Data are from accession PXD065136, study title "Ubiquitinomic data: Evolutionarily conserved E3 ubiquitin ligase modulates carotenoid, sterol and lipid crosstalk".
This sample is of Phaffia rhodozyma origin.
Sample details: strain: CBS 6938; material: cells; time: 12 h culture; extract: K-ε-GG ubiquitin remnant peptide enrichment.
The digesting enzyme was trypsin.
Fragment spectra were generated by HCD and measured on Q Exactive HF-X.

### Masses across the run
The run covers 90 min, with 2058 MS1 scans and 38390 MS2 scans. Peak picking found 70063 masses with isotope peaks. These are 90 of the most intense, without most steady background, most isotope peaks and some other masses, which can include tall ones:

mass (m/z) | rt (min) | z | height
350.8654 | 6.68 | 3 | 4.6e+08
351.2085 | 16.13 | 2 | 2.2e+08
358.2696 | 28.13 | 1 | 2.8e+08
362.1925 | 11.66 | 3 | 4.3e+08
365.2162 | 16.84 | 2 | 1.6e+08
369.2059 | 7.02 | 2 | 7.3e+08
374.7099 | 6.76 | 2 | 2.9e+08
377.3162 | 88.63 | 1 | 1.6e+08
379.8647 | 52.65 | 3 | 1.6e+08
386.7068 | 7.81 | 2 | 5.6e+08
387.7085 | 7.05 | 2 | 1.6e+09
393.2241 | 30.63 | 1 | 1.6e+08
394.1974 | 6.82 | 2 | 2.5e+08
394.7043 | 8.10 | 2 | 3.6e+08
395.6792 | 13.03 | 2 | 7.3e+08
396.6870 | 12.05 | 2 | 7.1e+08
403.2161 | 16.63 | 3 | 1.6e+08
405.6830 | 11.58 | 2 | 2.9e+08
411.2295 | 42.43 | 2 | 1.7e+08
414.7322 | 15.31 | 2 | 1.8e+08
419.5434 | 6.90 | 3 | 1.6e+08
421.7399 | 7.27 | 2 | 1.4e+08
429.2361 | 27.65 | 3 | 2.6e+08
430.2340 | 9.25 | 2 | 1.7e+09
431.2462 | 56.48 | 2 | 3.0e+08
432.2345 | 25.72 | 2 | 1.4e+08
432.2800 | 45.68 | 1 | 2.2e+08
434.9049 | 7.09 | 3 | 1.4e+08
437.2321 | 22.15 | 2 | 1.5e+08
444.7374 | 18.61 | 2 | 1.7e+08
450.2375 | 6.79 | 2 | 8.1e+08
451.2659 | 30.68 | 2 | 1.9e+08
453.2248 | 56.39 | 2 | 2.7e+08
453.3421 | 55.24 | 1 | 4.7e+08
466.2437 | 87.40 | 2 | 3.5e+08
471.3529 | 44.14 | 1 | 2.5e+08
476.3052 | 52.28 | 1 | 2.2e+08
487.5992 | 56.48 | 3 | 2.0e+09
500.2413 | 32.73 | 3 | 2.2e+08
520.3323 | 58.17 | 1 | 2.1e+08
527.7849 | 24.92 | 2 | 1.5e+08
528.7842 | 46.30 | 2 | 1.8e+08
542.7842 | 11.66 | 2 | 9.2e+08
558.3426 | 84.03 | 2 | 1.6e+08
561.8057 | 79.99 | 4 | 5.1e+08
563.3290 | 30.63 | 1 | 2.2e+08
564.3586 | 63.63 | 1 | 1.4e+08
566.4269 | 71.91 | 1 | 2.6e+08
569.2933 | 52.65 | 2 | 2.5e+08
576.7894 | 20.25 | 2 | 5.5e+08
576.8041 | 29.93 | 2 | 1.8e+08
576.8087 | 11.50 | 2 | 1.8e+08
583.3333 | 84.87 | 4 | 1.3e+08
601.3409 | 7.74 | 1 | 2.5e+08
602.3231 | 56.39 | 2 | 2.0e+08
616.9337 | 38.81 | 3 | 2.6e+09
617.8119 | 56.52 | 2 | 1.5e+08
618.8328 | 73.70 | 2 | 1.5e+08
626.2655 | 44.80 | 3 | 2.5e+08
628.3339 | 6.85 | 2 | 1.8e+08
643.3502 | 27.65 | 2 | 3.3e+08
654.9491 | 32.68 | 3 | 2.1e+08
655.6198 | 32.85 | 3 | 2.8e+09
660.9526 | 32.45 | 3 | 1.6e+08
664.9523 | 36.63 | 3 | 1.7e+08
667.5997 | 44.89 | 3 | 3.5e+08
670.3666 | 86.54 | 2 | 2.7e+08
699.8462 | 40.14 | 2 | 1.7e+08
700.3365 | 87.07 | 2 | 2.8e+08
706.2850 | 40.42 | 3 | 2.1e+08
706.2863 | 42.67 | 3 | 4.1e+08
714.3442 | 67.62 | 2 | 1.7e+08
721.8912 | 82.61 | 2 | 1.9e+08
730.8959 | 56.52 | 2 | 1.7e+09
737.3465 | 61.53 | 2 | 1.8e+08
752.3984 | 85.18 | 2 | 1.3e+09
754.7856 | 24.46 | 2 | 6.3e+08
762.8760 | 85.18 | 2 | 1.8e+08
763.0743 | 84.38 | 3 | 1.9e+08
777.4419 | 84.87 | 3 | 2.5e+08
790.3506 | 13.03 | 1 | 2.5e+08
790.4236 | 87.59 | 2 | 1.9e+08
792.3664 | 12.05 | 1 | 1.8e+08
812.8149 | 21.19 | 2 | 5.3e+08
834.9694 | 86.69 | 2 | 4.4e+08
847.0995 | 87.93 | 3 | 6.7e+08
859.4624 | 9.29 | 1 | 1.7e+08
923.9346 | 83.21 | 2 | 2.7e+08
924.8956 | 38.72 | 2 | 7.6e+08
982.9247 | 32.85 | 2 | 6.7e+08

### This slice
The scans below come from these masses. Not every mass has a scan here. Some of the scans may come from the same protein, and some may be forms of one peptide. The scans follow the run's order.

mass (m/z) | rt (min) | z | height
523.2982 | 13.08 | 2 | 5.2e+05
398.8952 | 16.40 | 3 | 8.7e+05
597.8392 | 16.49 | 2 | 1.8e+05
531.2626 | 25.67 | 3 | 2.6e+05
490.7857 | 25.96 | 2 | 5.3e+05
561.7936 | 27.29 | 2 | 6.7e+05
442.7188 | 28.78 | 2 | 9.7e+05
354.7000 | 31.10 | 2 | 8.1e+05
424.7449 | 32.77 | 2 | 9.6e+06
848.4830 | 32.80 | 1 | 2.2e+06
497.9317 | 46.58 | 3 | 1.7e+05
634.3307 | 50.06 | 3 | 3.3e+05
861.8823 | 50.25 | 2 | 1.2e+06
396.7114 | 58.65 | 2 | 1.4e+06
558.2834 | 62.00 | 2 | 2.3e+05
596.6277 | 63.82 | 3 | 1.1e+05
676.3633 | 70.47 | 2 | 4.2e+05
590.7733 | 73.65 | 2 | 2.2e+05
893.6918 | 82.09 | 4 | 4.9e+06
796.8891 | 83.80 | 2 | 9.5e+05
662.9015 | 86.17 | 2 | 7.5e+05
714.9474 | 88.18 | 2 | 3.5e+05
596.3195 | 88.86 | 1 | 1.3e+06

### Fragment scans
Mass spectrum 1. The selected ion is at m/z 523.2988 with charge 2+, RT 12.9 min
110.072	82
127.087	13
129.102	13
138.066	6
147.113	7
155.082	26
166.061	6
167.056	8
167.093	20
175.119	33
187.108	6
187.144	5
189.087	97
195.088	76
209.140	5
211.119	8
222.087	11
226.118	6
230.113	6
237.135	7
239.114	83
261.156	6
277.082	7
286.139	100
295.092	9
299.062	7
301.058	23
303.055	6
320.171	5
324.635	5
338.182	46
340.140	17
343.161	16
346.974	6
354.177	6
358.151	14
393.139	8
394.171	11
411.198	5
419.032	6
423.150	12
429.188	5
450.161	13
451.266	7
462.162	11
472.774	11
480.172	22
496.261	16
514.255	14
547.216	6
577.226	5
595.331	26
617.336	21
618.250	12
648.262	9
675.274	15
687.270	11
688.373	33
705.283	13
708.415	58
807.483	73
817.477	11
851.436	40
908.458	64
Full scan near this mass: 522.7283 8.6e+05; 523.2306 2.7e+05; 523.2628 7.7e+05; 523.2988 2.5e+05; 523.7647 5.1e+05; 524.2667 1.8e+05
Annotation: 175.119 (y1), 496.261 (y4), 595.331 (y5), 708.415 (y6), 807.483 (y7), 472.774 (y8(2+)), 239.114 (b2), 338.182 (b3), 451.266 (b4), 320.171 (b3-H2O), 211.119 (a2), 110.072 (imm(H))
Leading candidate: THVLVSPHR
Certainty: 0.99
From: Galactose-1-phosphate uridylyltransferase (A0A0F7SEJ8, Phaffia rhodozyma)
Probable second peptide in the scan: HGYAGGVASAR, 2+, precursor 523.26. Ions: 195.088 (b2), 358.151 (b3), 429.188 (b4), 617.336 (y7), 688.373 (y8), 851.436 (y9), 908.458 (y10)

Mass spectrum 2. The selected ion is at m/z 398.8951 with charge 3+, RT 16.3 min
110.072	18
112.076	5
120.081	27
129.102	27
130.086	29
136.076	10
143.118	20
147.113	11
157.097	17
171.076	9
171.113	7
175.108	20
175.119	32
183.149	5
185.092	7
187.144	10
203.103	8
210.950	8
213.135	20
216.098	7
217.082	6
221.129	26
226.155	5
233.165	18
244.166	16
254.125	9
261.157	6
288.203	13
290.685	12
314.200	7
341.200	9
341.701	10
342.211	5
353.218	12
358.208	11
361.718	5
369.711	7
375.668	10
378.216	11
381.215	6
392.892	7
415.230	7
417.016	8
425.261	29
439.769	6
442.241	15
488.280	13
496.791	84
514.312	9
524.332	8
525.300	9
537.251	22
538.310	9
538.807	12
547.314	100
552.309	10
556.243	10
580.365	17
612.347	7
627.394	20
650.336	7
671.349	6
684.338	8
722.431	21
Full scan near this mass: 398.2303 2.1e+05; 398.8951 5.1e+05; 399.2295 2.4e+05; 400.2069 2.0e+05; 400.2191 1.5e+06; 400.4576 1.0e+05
Annotation: 175.119 (y1), 288.203 (y2), 425.261 (y3), 213.135 (y3(2+)), 524.332 (y4), 722.431 (y6), 361.718 (y6(2+)), 439.769 (y7(2+)), 496.791 (y8(2+)), 547.314 (y9(2+)), 203.103 (b2), 671.349 (b6), 488.280 (y8-NH3(2+)), 538.310 (y9-H2O(2+)), 538.807 (y9-NH3(2+)), 185.092 (b2-H2O), 175.108 (a2), 392.892 (p-H2O(3+)), 216.098 (TN internal), 110.072 (imm(H))
Leading candidate: TTNRPTVHLR
Certainty: 0.99
From: asparagine--tRNA ligase (A0A0F7SRR4, Phaffia rhodozyma)

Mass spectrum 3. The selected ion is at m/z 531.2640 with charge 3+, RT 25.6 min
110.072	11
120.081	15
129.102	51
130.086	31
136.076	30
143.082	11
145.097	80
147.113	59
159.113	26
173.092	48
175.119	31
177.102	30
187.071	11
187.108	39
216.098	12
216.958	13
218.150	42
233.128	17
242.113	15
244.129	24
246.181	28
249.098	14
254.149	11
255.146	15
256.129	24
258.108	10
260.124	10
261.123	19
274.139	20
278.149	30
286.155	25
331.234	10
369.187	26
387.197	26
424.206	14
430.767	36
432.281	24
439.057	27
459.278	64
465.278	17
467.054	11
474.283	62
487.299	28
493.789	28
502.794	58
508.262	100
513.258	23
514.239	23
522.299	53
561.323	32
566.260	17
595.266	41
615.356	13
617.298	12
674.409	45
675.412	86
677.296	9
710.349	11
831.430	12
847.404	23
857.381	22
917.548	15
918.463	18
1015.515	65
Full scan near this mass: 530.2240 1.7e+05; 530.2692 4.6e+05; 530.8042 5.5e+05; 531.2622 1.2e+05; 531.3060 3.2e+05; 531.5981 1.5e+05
Annotation: 175.119 (y1), 487.299 (y4), 615.356 (y5), 831.430 (y7), 918.463 (y8), 1015.515 (y9), 508.262 (y9(2+)), 617.298 (y11(2+)), 710.349 (y13(2+)), 173.092 (b2), 260.124 (b3), 242.113 (b3-H2O), 145.097 (a2), 256.129 (SVS-H2O internal), 274.139 (SVS internal)
Leading candidate: TASVSMPSSEQPSKR
Certainty: 0.99
From: WD40 repeat-containing protein (A0A0F7SGN0, Phaffia rhodozyma)

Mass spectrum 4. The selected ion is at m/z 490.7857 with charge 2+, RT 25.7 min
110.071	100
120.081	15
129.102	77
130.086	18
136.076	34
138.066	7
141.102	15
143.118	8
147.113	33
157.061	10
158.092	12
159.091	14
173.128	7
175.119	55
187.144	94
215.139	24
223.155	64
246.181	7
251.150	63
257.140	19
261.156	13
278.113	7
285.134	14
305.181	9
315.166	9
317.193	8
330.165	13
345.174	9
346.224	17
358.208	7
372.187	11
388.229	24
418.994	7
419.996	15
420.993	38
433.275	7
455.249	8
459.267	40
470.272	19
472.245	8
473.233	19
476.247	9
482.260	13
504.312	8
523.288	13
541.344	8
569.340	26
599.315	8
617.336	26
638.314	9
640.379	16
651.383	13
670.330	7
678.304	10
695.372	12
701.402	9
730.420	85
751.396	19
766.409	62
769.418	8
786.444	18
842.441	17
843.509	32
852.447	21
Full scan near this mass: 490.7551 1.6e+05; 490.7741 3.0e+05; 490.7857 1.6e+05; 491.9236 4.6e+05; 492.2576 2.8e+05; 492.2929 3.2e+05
Annotation: 175.119 (y1), 617.336 (y6), 730.420 (y7), 843.509 (y8), 251.150 (b2), 158.092 (y1-NH3), 358.208 (y3-NH3), 346.224 (b3-H2O), 223.155 (a2), 110.071 (imm(H))
Leading candidate: HLLGGQSIR
Certainty: 0.98
From: Uncharacterized conserved protein (A0A0F7SRI4, Phaffia rhodozyma)

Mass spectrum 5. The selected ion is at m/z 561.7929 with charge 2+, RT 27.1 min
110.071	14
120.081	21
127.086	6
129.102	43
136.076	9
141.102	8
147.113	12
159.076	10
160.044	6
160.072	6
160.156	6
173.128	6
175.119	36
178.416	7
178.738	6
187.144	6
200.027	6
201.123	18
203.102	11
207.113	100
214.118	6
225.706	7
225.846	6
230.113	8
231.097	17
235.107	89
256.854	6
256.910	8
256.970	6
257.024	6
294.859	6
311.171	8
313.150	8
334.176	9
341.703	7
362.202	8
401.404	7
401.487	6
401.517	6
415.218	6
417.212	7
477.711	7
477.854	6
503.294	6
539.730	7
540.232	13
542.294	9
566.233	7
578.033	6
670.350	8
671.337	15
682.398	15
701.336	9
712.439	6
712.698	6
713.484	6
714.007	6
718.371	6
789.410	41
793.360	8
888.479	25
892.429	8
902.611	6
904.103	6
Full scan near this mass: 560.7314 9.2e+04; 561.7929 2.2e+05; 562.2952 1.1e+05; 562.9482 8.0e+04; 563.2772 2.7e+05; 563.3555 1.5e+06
Annotation: 147.113 (y1), 362.202 (y3), 789.410 (y7), 888.479 (y8), 235.107 (b2), 334.176 (b3), 129.102 (y1-H2O), 542.294 (y5-H2O), 670.350 (y6-H2O), 671.337 (y6-NH3), 417.212 (b4-H2O), 207.113 (a2), 173.128 (VT-CO internal), 201.123 (VT internal), 230.113 (TQ internal), 313.150 (PTN internal), 120.081 (imm(F))
Leading candidate: SFVTQPTNTK
Certainty: 0.90
From: FOG: Ankyrin repeat (A0A0F7SHR0, Phaffia rhodozyma)

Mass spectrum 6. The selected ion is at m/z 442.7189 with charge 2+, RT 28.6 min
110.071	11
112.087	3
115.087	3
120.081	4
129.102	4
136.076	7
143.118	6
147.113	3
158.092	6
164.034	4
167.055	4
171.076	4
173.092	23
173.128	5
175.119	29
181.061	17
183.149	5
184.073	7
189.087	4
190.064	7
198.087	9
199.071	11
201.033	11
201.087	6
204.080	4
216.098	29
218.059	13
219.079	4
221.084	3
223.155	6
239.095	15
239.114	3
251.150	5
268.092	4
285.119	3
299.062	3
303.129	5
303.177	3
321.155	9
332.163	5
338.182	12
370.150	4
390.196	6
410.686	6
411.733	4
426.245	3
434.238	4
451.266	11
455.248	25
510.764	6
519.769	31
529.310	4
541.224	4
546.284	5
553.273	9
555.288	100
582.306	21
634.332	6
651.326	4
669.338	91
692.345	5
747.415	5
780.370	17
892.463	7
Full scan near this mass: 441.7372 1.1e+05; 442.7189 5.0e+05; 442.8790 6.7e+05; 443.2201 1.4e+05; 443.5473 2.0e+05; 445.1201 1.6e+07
Annotation: 175.119 (y1), 338.182 (y2), 451.266 (y3), 582.306 (y4), 669.338 (y5), 216.098 (b2), 303.129 (b3), 158.092 (y1-NH3), 321.155 (y2-NH3), 434.238 (y3-NH3), 651.326 (y5-H2O), 780.370 (y6-NH3), 390.196 (y6-H2O(2+)), 198.087 (b2-H2O), 199.071 (b2-NH3), 285.119 (b3-H2O), 332.163 (SML internal), 112.087 (imm(R-NH3)), 136.076 (imm(Y))
Leading candidate: SQSMLYR
Certainty: 0.99
From: mRNA splicing factor (A0A0F7SEK6, Phaffia rhodozyma)

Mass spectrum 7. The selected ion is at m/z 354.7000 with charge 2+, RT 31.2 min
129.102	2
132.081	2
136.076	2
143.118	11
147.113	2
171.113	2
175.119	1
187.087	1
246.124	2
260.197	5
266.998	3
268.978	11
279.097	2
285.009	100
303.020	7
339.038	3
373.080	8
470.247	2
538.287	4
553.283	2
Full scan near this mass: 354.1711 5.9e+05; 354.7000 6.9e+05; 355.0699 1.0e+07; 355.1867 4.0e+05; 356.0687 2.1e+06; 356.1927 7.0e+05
Annotation: none
Leading candidate: not identified

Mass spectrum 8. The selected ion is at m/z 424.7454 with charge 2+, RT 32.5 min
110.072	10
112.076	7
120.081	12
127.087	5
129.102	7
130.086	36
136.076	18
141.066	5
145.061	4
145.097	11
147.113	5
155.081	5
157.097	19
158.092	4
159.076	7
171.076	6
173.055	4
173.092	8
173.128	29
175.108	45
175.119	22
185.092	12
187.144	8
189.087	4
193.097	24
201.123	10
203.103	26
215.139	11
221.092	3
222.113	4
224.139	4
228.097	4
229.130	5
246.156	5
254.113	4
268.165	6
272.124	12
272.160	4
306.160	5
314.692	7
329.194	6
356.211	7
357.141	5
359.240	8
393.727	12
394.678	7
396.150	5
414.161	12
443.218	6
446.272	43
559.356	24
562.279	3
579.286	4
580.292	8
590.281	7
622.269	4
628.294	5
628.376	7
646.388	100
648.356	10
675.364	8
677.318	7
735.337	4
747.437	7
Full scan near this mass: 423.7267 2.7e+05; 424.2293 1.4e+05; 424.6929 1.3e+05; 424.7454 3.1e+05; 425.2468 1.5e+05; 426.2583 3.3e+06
Annotation: 175.119 (y1), 246.156 (y2), 359.240 (y3), 446.272 (y4), 559.356 (y5), 646.388 (y6), 747.437 (y7), 203.103 (b2), 158.092 (y1-NH3), 229.130 (y2-NH3), 628.376 (y6-H2O), 314.692 (y6-H2O(2+)), 185.092 (b2-H2O), 272.124 (b3-H2O), 175.108 (a2), 171.076 (TS-H2O internal), 173.128 (SL-CO internal), 189.087 (TS internal), 201.123 (SL internal), 272.160 (SLA internal)
Leading candidate: TTSLSLAR
Certainty: 0.99
From: WD40 repeat-containing protein (A0A0F7SGN0, Phaffia rhodozyma)

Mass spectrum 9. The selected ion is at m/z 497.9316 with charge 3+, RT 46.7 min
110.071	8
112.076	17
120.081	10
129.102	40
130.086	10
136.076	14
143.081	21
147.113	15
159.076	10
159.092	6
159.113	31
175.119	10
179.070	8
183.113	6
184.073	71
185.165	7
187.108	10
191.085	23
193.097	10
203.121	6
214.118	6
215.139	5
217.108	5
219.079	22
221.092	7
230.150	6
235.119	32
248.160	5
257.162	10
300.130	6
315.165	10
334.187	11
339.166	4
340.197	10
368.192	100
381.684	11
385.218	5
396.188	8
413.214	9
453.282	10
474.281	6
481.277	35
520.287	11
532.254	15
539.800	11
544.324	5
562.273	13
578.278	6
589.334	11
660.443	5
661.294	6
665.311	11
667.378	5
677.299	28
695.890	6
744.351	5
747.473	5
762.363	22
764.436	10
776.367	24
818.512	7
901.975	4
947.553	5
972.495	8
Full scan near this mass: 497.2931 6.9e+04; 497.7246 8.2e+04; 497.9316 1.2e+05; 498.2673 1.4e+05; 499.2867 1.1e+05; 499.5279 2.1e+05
Annotation: 147.113 (y1), 248.160 (y2), 578.278 (y5), 665.311 (y6), 762.363 (y7), 381.684 (y7(2+)), 972.495 (y9), 187.108 (b2), 520.287 (b5), 129.102 (y1-H2O), 130.086 (y1-NH3), 230.150 (y2-H2O), 744.351 (y7-H2O), 159.113 (a2), 110.071 (imm(H))
Leading candidate: SVPHVPLPSSNETK
Certainty: 0.99
From: Uncharacterized conserved protein (A0A0F7SRI4, Phaffia rhodozyma)

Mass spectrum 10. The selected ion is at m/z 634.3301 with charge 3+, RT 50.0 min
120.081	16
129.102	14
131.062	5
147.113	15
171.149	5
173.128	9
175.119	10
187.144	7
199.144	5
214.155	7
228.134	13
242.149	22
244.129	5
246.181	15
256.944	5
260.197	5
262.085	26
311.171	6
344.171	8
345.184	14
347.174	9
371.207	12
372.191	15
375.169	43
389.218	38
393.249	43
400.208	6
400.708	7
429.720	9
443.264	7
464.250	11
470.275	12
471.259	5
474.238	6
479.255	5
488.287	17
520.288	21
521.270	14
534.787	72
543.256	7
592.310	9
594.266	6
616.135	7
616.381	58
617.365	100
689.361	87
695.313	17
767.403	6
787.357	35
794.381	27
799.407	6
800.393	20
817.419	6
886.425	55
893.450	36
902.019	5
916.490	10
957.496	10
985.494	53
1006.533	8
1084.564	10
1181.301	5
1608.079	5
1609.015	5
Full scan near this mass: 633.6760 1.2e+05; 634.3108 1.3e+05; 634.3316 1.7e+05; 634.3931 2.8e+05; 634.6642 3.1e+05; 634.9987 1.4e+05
Annotation: 147.113 (y1), 464.250 (y4), 521.270 (y5), 592.310 (y6), 689.361 (y7), 345.184 (y7(2+)), 817.419 (y8), 916.490 (y9), 787.357 (b7), 886.425 (b8), 985.494 (b9), 1084.564 (b10), 129.102 (y1-H2O), 800.393 (y8-NH3), 187.144 (a2), 957.496 (a9), 375.169 (GPGY internal), 543.256 (PAGPGY internal)
Leading candidate: TLGREDDVVVQPAGPGYK
Certainty: 0.99
From: Uncharacterized conserved protein (A0A0F7SRI4, Phaffia rhodozyma)

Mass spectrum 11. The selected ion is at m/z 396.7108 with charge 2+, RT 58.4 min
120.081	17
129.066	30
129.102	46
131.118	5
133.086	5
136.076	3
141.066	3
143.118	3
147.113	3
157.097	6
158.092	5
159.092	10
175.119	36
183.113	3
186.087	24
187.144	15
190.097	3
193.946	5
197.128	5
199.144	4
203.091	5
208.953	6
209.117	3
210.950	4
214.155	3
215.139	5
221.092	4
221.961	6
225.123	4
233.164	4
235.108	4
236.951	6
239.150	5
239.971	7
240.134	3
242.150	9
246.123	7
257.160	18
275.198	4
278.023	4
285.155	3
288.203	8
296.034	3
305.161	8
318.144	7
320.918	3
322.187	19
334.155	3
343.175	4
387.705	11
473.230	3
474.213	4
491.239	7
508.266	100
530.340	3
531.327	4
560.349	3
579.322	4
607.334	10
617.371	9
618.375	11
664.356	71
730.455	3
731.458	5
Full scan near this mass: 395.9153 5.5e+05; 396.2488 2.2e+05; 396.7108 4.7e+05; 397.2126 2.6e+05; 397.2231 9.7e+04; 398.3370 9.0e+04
Annotation: 175.119 (y1), 322.187 (y2), 508.266 (y3), 607.334 (y4), 664.356 (y5), 129.066 (b2), 186.087 (b3), 285.155 (b4), 305.161 (y2-NH3), 491.239 (y3-NH3), 158.092 (a3), 257.160 (a4), 387.705 (p-H2O(2+)), 129.102 (GV-CO internal), 157.097 (GV internal), 334.155 (WF internal), 343.175 (GVW internal), 120.081 (imm(F)), 159.092 (imm(W))
Leading candidate: GAGVWFR
Certainty: 0.99
From: WD40 repeat-containing protein (A0A0F7SGN0, Phaffia rhodozyma)

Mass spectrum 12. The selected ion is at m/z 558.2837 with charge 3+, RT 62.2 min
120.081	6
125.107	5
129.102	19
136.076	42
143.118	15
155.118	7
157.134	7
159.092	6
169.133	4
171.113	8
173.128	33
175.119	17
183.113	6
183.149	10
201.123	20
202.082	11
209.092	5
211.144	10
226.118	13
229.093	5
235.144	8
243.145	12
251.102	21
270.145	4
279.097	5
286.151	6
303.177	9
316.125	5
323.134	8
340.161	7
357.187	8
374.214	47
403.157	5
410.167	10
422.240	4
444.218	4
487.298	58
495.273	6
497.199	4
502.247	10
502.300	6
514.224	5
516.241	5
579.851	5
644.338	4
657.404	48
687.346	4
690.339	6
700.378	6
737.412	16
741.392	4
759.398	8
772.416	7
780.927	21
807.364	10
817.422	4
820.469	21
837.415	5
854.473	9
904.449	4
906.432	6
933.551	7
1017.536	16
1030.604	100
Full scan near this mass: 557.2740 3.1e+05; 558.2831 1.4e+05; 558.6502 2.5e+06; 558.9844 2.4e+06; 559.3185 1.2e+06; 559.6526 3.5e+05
Annotation: none
Leading candidate: not identified
Part of the spectrum fits: LSSNNKPLYVALAQR, 3+, precursor 558.65. Ions: 175.119 (y1), 201.123 (b2), 303.177 (y2), 374.214 (y3), 487.298 (y4), 516.241 (b5), 644.338 (b6), 657.404 (y6), 741.392 (b7), 820.469 (y7), 854.473 (b8), 933.551 (y8), 1017.536 (b9), 1030.604 (y9)

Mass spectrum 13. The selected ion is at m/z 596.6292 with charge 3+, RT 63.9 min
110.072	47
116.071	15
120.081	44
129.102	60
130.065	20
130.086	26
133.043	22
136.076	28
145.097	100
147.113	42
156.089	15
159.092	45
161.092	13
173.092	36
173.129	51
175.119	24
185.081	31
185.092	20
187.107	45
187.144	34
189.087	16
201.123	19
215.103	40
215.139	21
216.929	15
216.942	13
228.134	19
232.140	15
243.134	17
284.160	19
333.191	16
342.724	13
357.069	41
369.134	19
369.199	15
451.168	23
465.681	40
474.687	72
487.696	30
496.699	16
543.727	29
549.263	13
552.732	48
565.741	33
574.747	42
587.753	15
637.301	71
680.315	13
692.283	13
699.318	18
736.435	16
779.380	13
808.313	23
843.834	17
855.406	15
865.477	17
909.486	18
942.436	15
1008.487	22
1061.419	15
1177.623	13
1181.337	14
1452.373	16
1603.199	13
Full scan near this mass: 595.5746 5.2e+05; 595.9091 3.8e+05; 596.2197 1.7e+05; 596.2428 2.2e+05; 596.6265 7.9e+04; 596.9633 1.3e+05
Annotation: 175.119 (y1), 232.140 (y2), 369.199 (y3), 699.318 (y6), 855.406 (y8), 942.436 (y9), 637.301 (y12(2+)), 189.087 (b2), 284.160 (b3-H2O), 161.092 (a2), 110.072 (imm(H)), 120.081 (imm(F))
Leading candidate: STLNVPSFSGVSQDHGR
Certainty: 0.99
From: FOG: Ankyrin repeat (A0A0F7SHR0, Phaffia rhodozyma)

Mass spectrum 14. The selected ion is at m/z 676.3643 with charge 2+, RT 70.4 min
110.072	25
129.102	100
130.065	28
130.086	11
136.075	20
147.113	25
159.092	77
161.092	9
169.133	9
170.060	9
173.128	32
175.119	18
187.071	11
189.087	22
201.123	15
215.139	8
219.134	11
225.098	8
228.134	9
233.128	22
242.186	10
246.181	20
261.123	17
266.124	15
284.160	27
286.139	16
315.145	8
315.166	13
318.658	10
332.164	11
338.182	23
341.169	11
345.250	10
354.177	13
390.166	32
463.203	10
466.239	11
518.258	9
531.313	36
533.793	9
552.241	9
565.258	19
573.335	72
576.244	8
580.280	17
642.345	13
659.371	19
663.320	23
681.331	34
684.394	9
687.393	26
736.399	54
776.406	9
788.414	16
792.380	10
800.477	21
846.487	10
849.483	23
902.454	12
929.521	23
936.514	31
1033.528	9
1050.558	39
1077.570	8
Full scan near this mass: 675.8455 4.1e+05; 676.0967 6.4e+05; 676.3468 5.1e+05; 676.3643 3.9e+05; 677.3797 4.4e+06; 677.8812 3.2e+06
Annotation: 175.119 (y1), 573.335 (y5), 736.399 (y6), 849.483 (y7), 936.514 (y8), 1050.558 (y9), 189.087 (b2), 1033.528 (y9-NH3), 284.160 (b3-H2O), 161.092 (a2), 315.166 (SIN internal), 136.075 (imm(Y))
Leading candidate: TSINSLYPITSR
Certainty: 0.99
From: Uncharacterized protein (A0A0F7STA3, Phaffia rhodozyma)

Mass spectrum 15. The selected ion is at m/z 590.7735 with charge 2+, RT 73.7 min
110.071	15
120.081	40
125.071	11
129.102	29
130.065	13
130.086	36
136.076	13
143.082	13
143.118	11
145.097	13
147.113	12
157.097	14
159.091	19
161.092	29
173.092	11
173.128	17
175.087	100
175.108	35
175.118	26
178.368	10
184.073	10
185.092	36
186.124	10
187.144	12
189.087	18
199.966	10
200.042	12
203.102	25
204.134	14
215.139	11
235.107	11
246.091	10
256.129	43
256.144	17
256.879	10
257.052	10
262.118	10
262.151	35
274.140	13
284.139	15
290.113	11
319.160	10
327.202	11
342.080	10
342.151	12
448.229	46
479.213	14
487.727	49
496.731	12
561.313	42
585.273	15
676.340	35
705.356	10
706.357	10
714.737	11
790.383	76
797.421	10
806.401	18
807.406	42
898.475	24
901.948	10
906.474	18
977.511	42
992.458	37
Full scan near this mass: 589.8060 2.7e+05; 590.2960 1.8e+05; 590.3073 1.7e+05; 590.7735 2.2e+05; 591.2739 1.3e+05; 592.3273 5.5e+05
Annotation: none
Leading candidate: none found

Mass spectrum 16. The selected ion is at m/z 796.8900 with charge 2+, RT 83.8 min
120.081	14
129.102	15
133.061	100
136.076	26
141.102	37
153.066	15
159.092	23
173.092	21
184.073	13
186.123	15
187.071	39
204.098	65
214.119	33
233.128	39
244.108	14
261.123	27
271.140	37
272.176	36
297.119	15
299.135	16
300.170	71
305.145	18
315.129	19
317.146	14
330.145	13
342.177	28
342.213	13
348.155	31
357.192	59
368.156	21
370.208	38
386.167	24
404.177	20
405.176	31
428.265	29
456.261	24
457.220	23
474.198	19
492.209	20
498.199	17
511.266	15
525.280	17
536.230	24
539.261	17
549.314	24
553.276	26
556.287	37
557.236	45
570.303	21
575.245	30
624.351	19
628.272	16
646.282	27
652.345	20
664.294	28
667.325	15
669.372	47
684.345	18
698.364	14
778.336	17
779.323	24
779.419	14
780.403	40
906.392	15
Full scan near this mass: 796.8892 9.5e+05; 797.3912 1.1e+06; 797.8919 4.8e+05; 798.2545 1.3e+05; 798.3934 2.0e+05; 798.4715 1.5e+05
Annotation: none
Leading candidate: unassigned

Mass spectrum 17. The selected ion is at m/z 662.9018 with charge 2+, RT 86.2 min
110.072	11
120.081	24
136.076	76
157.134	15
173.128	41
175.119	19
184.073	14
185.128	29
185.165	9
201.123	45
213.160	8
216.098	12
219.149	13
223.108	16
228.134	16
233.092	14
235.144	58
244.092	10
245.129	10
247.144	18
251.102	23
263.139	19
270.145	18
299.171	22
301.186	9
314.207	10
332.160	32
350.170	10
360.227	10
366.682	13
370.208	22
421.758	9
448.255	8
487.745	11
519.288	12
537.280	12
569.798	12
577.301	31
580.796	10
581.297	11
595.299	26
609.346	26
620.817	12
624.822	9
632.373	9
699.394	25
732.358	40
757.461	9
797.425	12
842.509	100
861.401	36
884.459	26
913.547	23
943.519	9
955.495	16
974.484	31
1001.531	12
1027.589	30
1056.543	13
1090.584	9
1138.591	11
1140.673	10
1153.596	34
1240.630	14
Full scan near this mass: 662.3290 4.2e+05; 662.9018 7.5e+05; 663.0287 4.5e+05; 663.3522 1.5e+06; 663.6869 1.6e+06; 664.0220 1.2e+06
Annotation: 175.119 (y1), 519.288 (y5), 632.373 (y6), 842.509 (y8), 421.758 (y8(2+)), 913.547 (y9), 1027.589 (y10), 1140.673 (y11), 185.128 (b2), 157.134 (a2)
Leading candidate: IALNAPLLSLSGR
Certainty: 0.99
From: WD40 repeat-containing protein (A0A0F7SGN0, Phaffia rhodozyma)
Probable second peptide in the scan: SLLSSLFSPTASSTPHVTR, 3+, precursor 663.35. Ions: 201.123 (b2), 314.207 (b3), 609.346 (y5), 797.425 (y7), 884.459 (y8), 955.495 (y9), 1056.543 (y10), 1153.596 (y11), 1240.630 (y12)

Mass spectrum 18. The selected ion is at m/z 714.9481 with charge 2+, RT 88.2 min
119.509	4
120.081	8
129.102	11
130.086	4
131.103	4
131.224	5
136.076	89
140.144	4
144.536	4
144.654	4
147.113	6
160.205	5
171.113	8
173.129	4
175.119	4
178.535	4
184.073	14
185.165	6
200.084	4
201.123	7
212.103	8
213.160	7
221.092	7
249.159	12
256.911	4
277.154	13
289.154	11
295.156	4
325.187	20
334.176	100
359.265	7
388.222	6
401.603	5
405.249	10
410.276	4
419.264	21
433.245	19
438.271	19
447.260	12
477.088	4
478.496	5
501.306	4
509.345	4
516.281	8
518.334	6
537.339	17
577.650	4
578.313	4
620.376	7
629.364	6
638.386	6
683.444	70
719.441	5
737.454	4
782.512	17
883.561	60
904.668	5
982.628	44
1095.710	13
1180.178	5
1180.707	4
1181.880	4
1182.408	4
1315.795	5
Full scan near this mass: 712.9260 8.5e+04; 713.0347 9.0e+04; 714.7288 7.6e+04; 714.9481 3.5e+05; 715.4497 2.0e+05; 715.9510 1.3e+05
Annotation: 147.113 (y1), 359.265 (y3), 683.444 (y6), 782.512 (y7), 883.561 (y8), 982.628 (y9), 1095.710 (y10), 1315.795 (y12), 171.113 (b2), 334.176 (b3), 447.260 (b4), 129.102 (y1-H2O), 130.086 (y1-NH3), 629.364 (b6-H2O), 419.264 (a4), 173.129 (VT-CO internal), 185.165 (LV-CO internal), 201.123 (VT internal), 212.103 (PN internal), 213.160 (LV internal), 221.092 (GY internal), 249.159 (YL-CO internal), 277.154 (YL internal), 325.187 (PNL internal), 433.245 (GYLV internal), 438.271 (PNLL internal), 537.339 (PNLLV internal), 136.076 (imm(Y))
Leading candidate: IGYLVTVPNLLVK
Certainty: 0.99
From: WD40 repeat-containing protein (A0A0F7SGN0, Phaffia rhodozyma)

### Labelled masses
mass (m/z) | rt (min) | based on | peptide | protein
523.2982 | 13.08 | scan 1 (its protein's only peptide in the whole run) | THVLVSPHR | Galactose-1-phosphate uridylyltransferase (A0A0F7SEJ8) (rests on one peptide)
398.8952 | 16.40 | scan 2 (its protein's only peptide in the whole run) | TTNRPTVHLR | asparagine--tRNA ligase (A0A0F7SRR4) (rests on one peptide)
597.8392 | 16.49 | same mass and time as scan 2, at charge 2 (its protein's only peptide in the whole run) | TTNRPTVHLR | asparagine--tRNA ligase (A0A0F7SRR4) (rests on one peptide)
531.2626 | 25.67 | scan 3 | TASVSMPSSEQPSKR | WD40 repeat-containing protein (A0A0F7SGN0)
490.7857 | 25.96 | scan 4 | HLLGGQSIR | Uncharacterized conserved protein (A0A0F7SRI4)
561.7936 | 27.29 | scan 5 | SFVTQPTNTK | FOG: Ankyrin repeat (A0A0F7SHR0)
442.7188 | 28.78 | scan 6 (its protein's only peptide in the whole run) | SQSMLYR | mRNA splicing factor (A0A0F7SEK6) (rests on one peptide)
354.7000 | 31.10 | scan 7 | no label | -
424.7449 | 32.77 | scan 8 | TTSLSLAR | WD40 repeat-containing protein (A0A0F7SGN0)
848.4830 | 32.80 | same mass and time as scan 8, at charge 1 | TTSLSLAR | WD40 repeat-containing protein (A0A0F7SGN0)
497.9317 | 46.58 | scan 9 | SVPHVPLPSSNETK | Uncharacterized conserved protein (A0A0F7SRI4)
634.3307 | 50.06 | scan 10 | TLGREDDVVVQPAGPGYK | Uncharacterized conserved protein (A0A0F7SRI4)
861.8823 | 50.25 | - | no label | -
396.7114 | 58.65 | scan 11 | GAGVWFR | WD40 repeat-containing protein (A0A0F7SGN0)
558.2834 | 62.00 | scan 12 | no label | -
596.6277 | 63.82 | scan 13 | STLNVPSFSGVSQDHGR | FOG: Ankyrin repeat (A0A0F7SHR0)
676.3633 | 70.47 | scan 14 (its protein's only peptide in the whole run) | TSINSLYPITSR | Uncharacterized protein (A0A0F7STA3) (rests on one peptide)
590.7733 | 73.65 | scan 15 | no label | -
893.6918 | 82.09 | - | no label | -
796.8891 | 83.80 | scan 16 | no label | -
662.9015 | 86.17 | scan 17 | IALNAPLLSLSGR | WD40 repeat-containing protein (A0A0F7SGN0)
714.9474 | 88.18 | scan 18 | IGYLVTVPNLLVK | WD40 repeat-containing protein (A0A0F7SGN0)
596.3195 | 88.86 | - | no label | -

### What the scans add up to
- Scans 3, 8, 11, 17 and 18: 5 peptides of WD40 repeat-containing protein (A0A0F7SGN0, Phaffia rhodozyma). These scans cover residues 4-18, 82-89, 156-162, 169-181 and 193-205 of its 334 residues.
- Scans 4, 9 and 10: 3 peptides of Uncharacterized conserved protein (A0A0F7SRI4, Phaffia rhodozyma). These scans cover residues 218-226, 287-300 and 398-415 of its 467 residues.
- Scans 5 and 13: 2 peptides of FOG: Ankyrin repeat (A0A0F7SHR0, Phaffia rhodozyma). These scans cover residues 742-751 and 969-985 of its 1344 residues.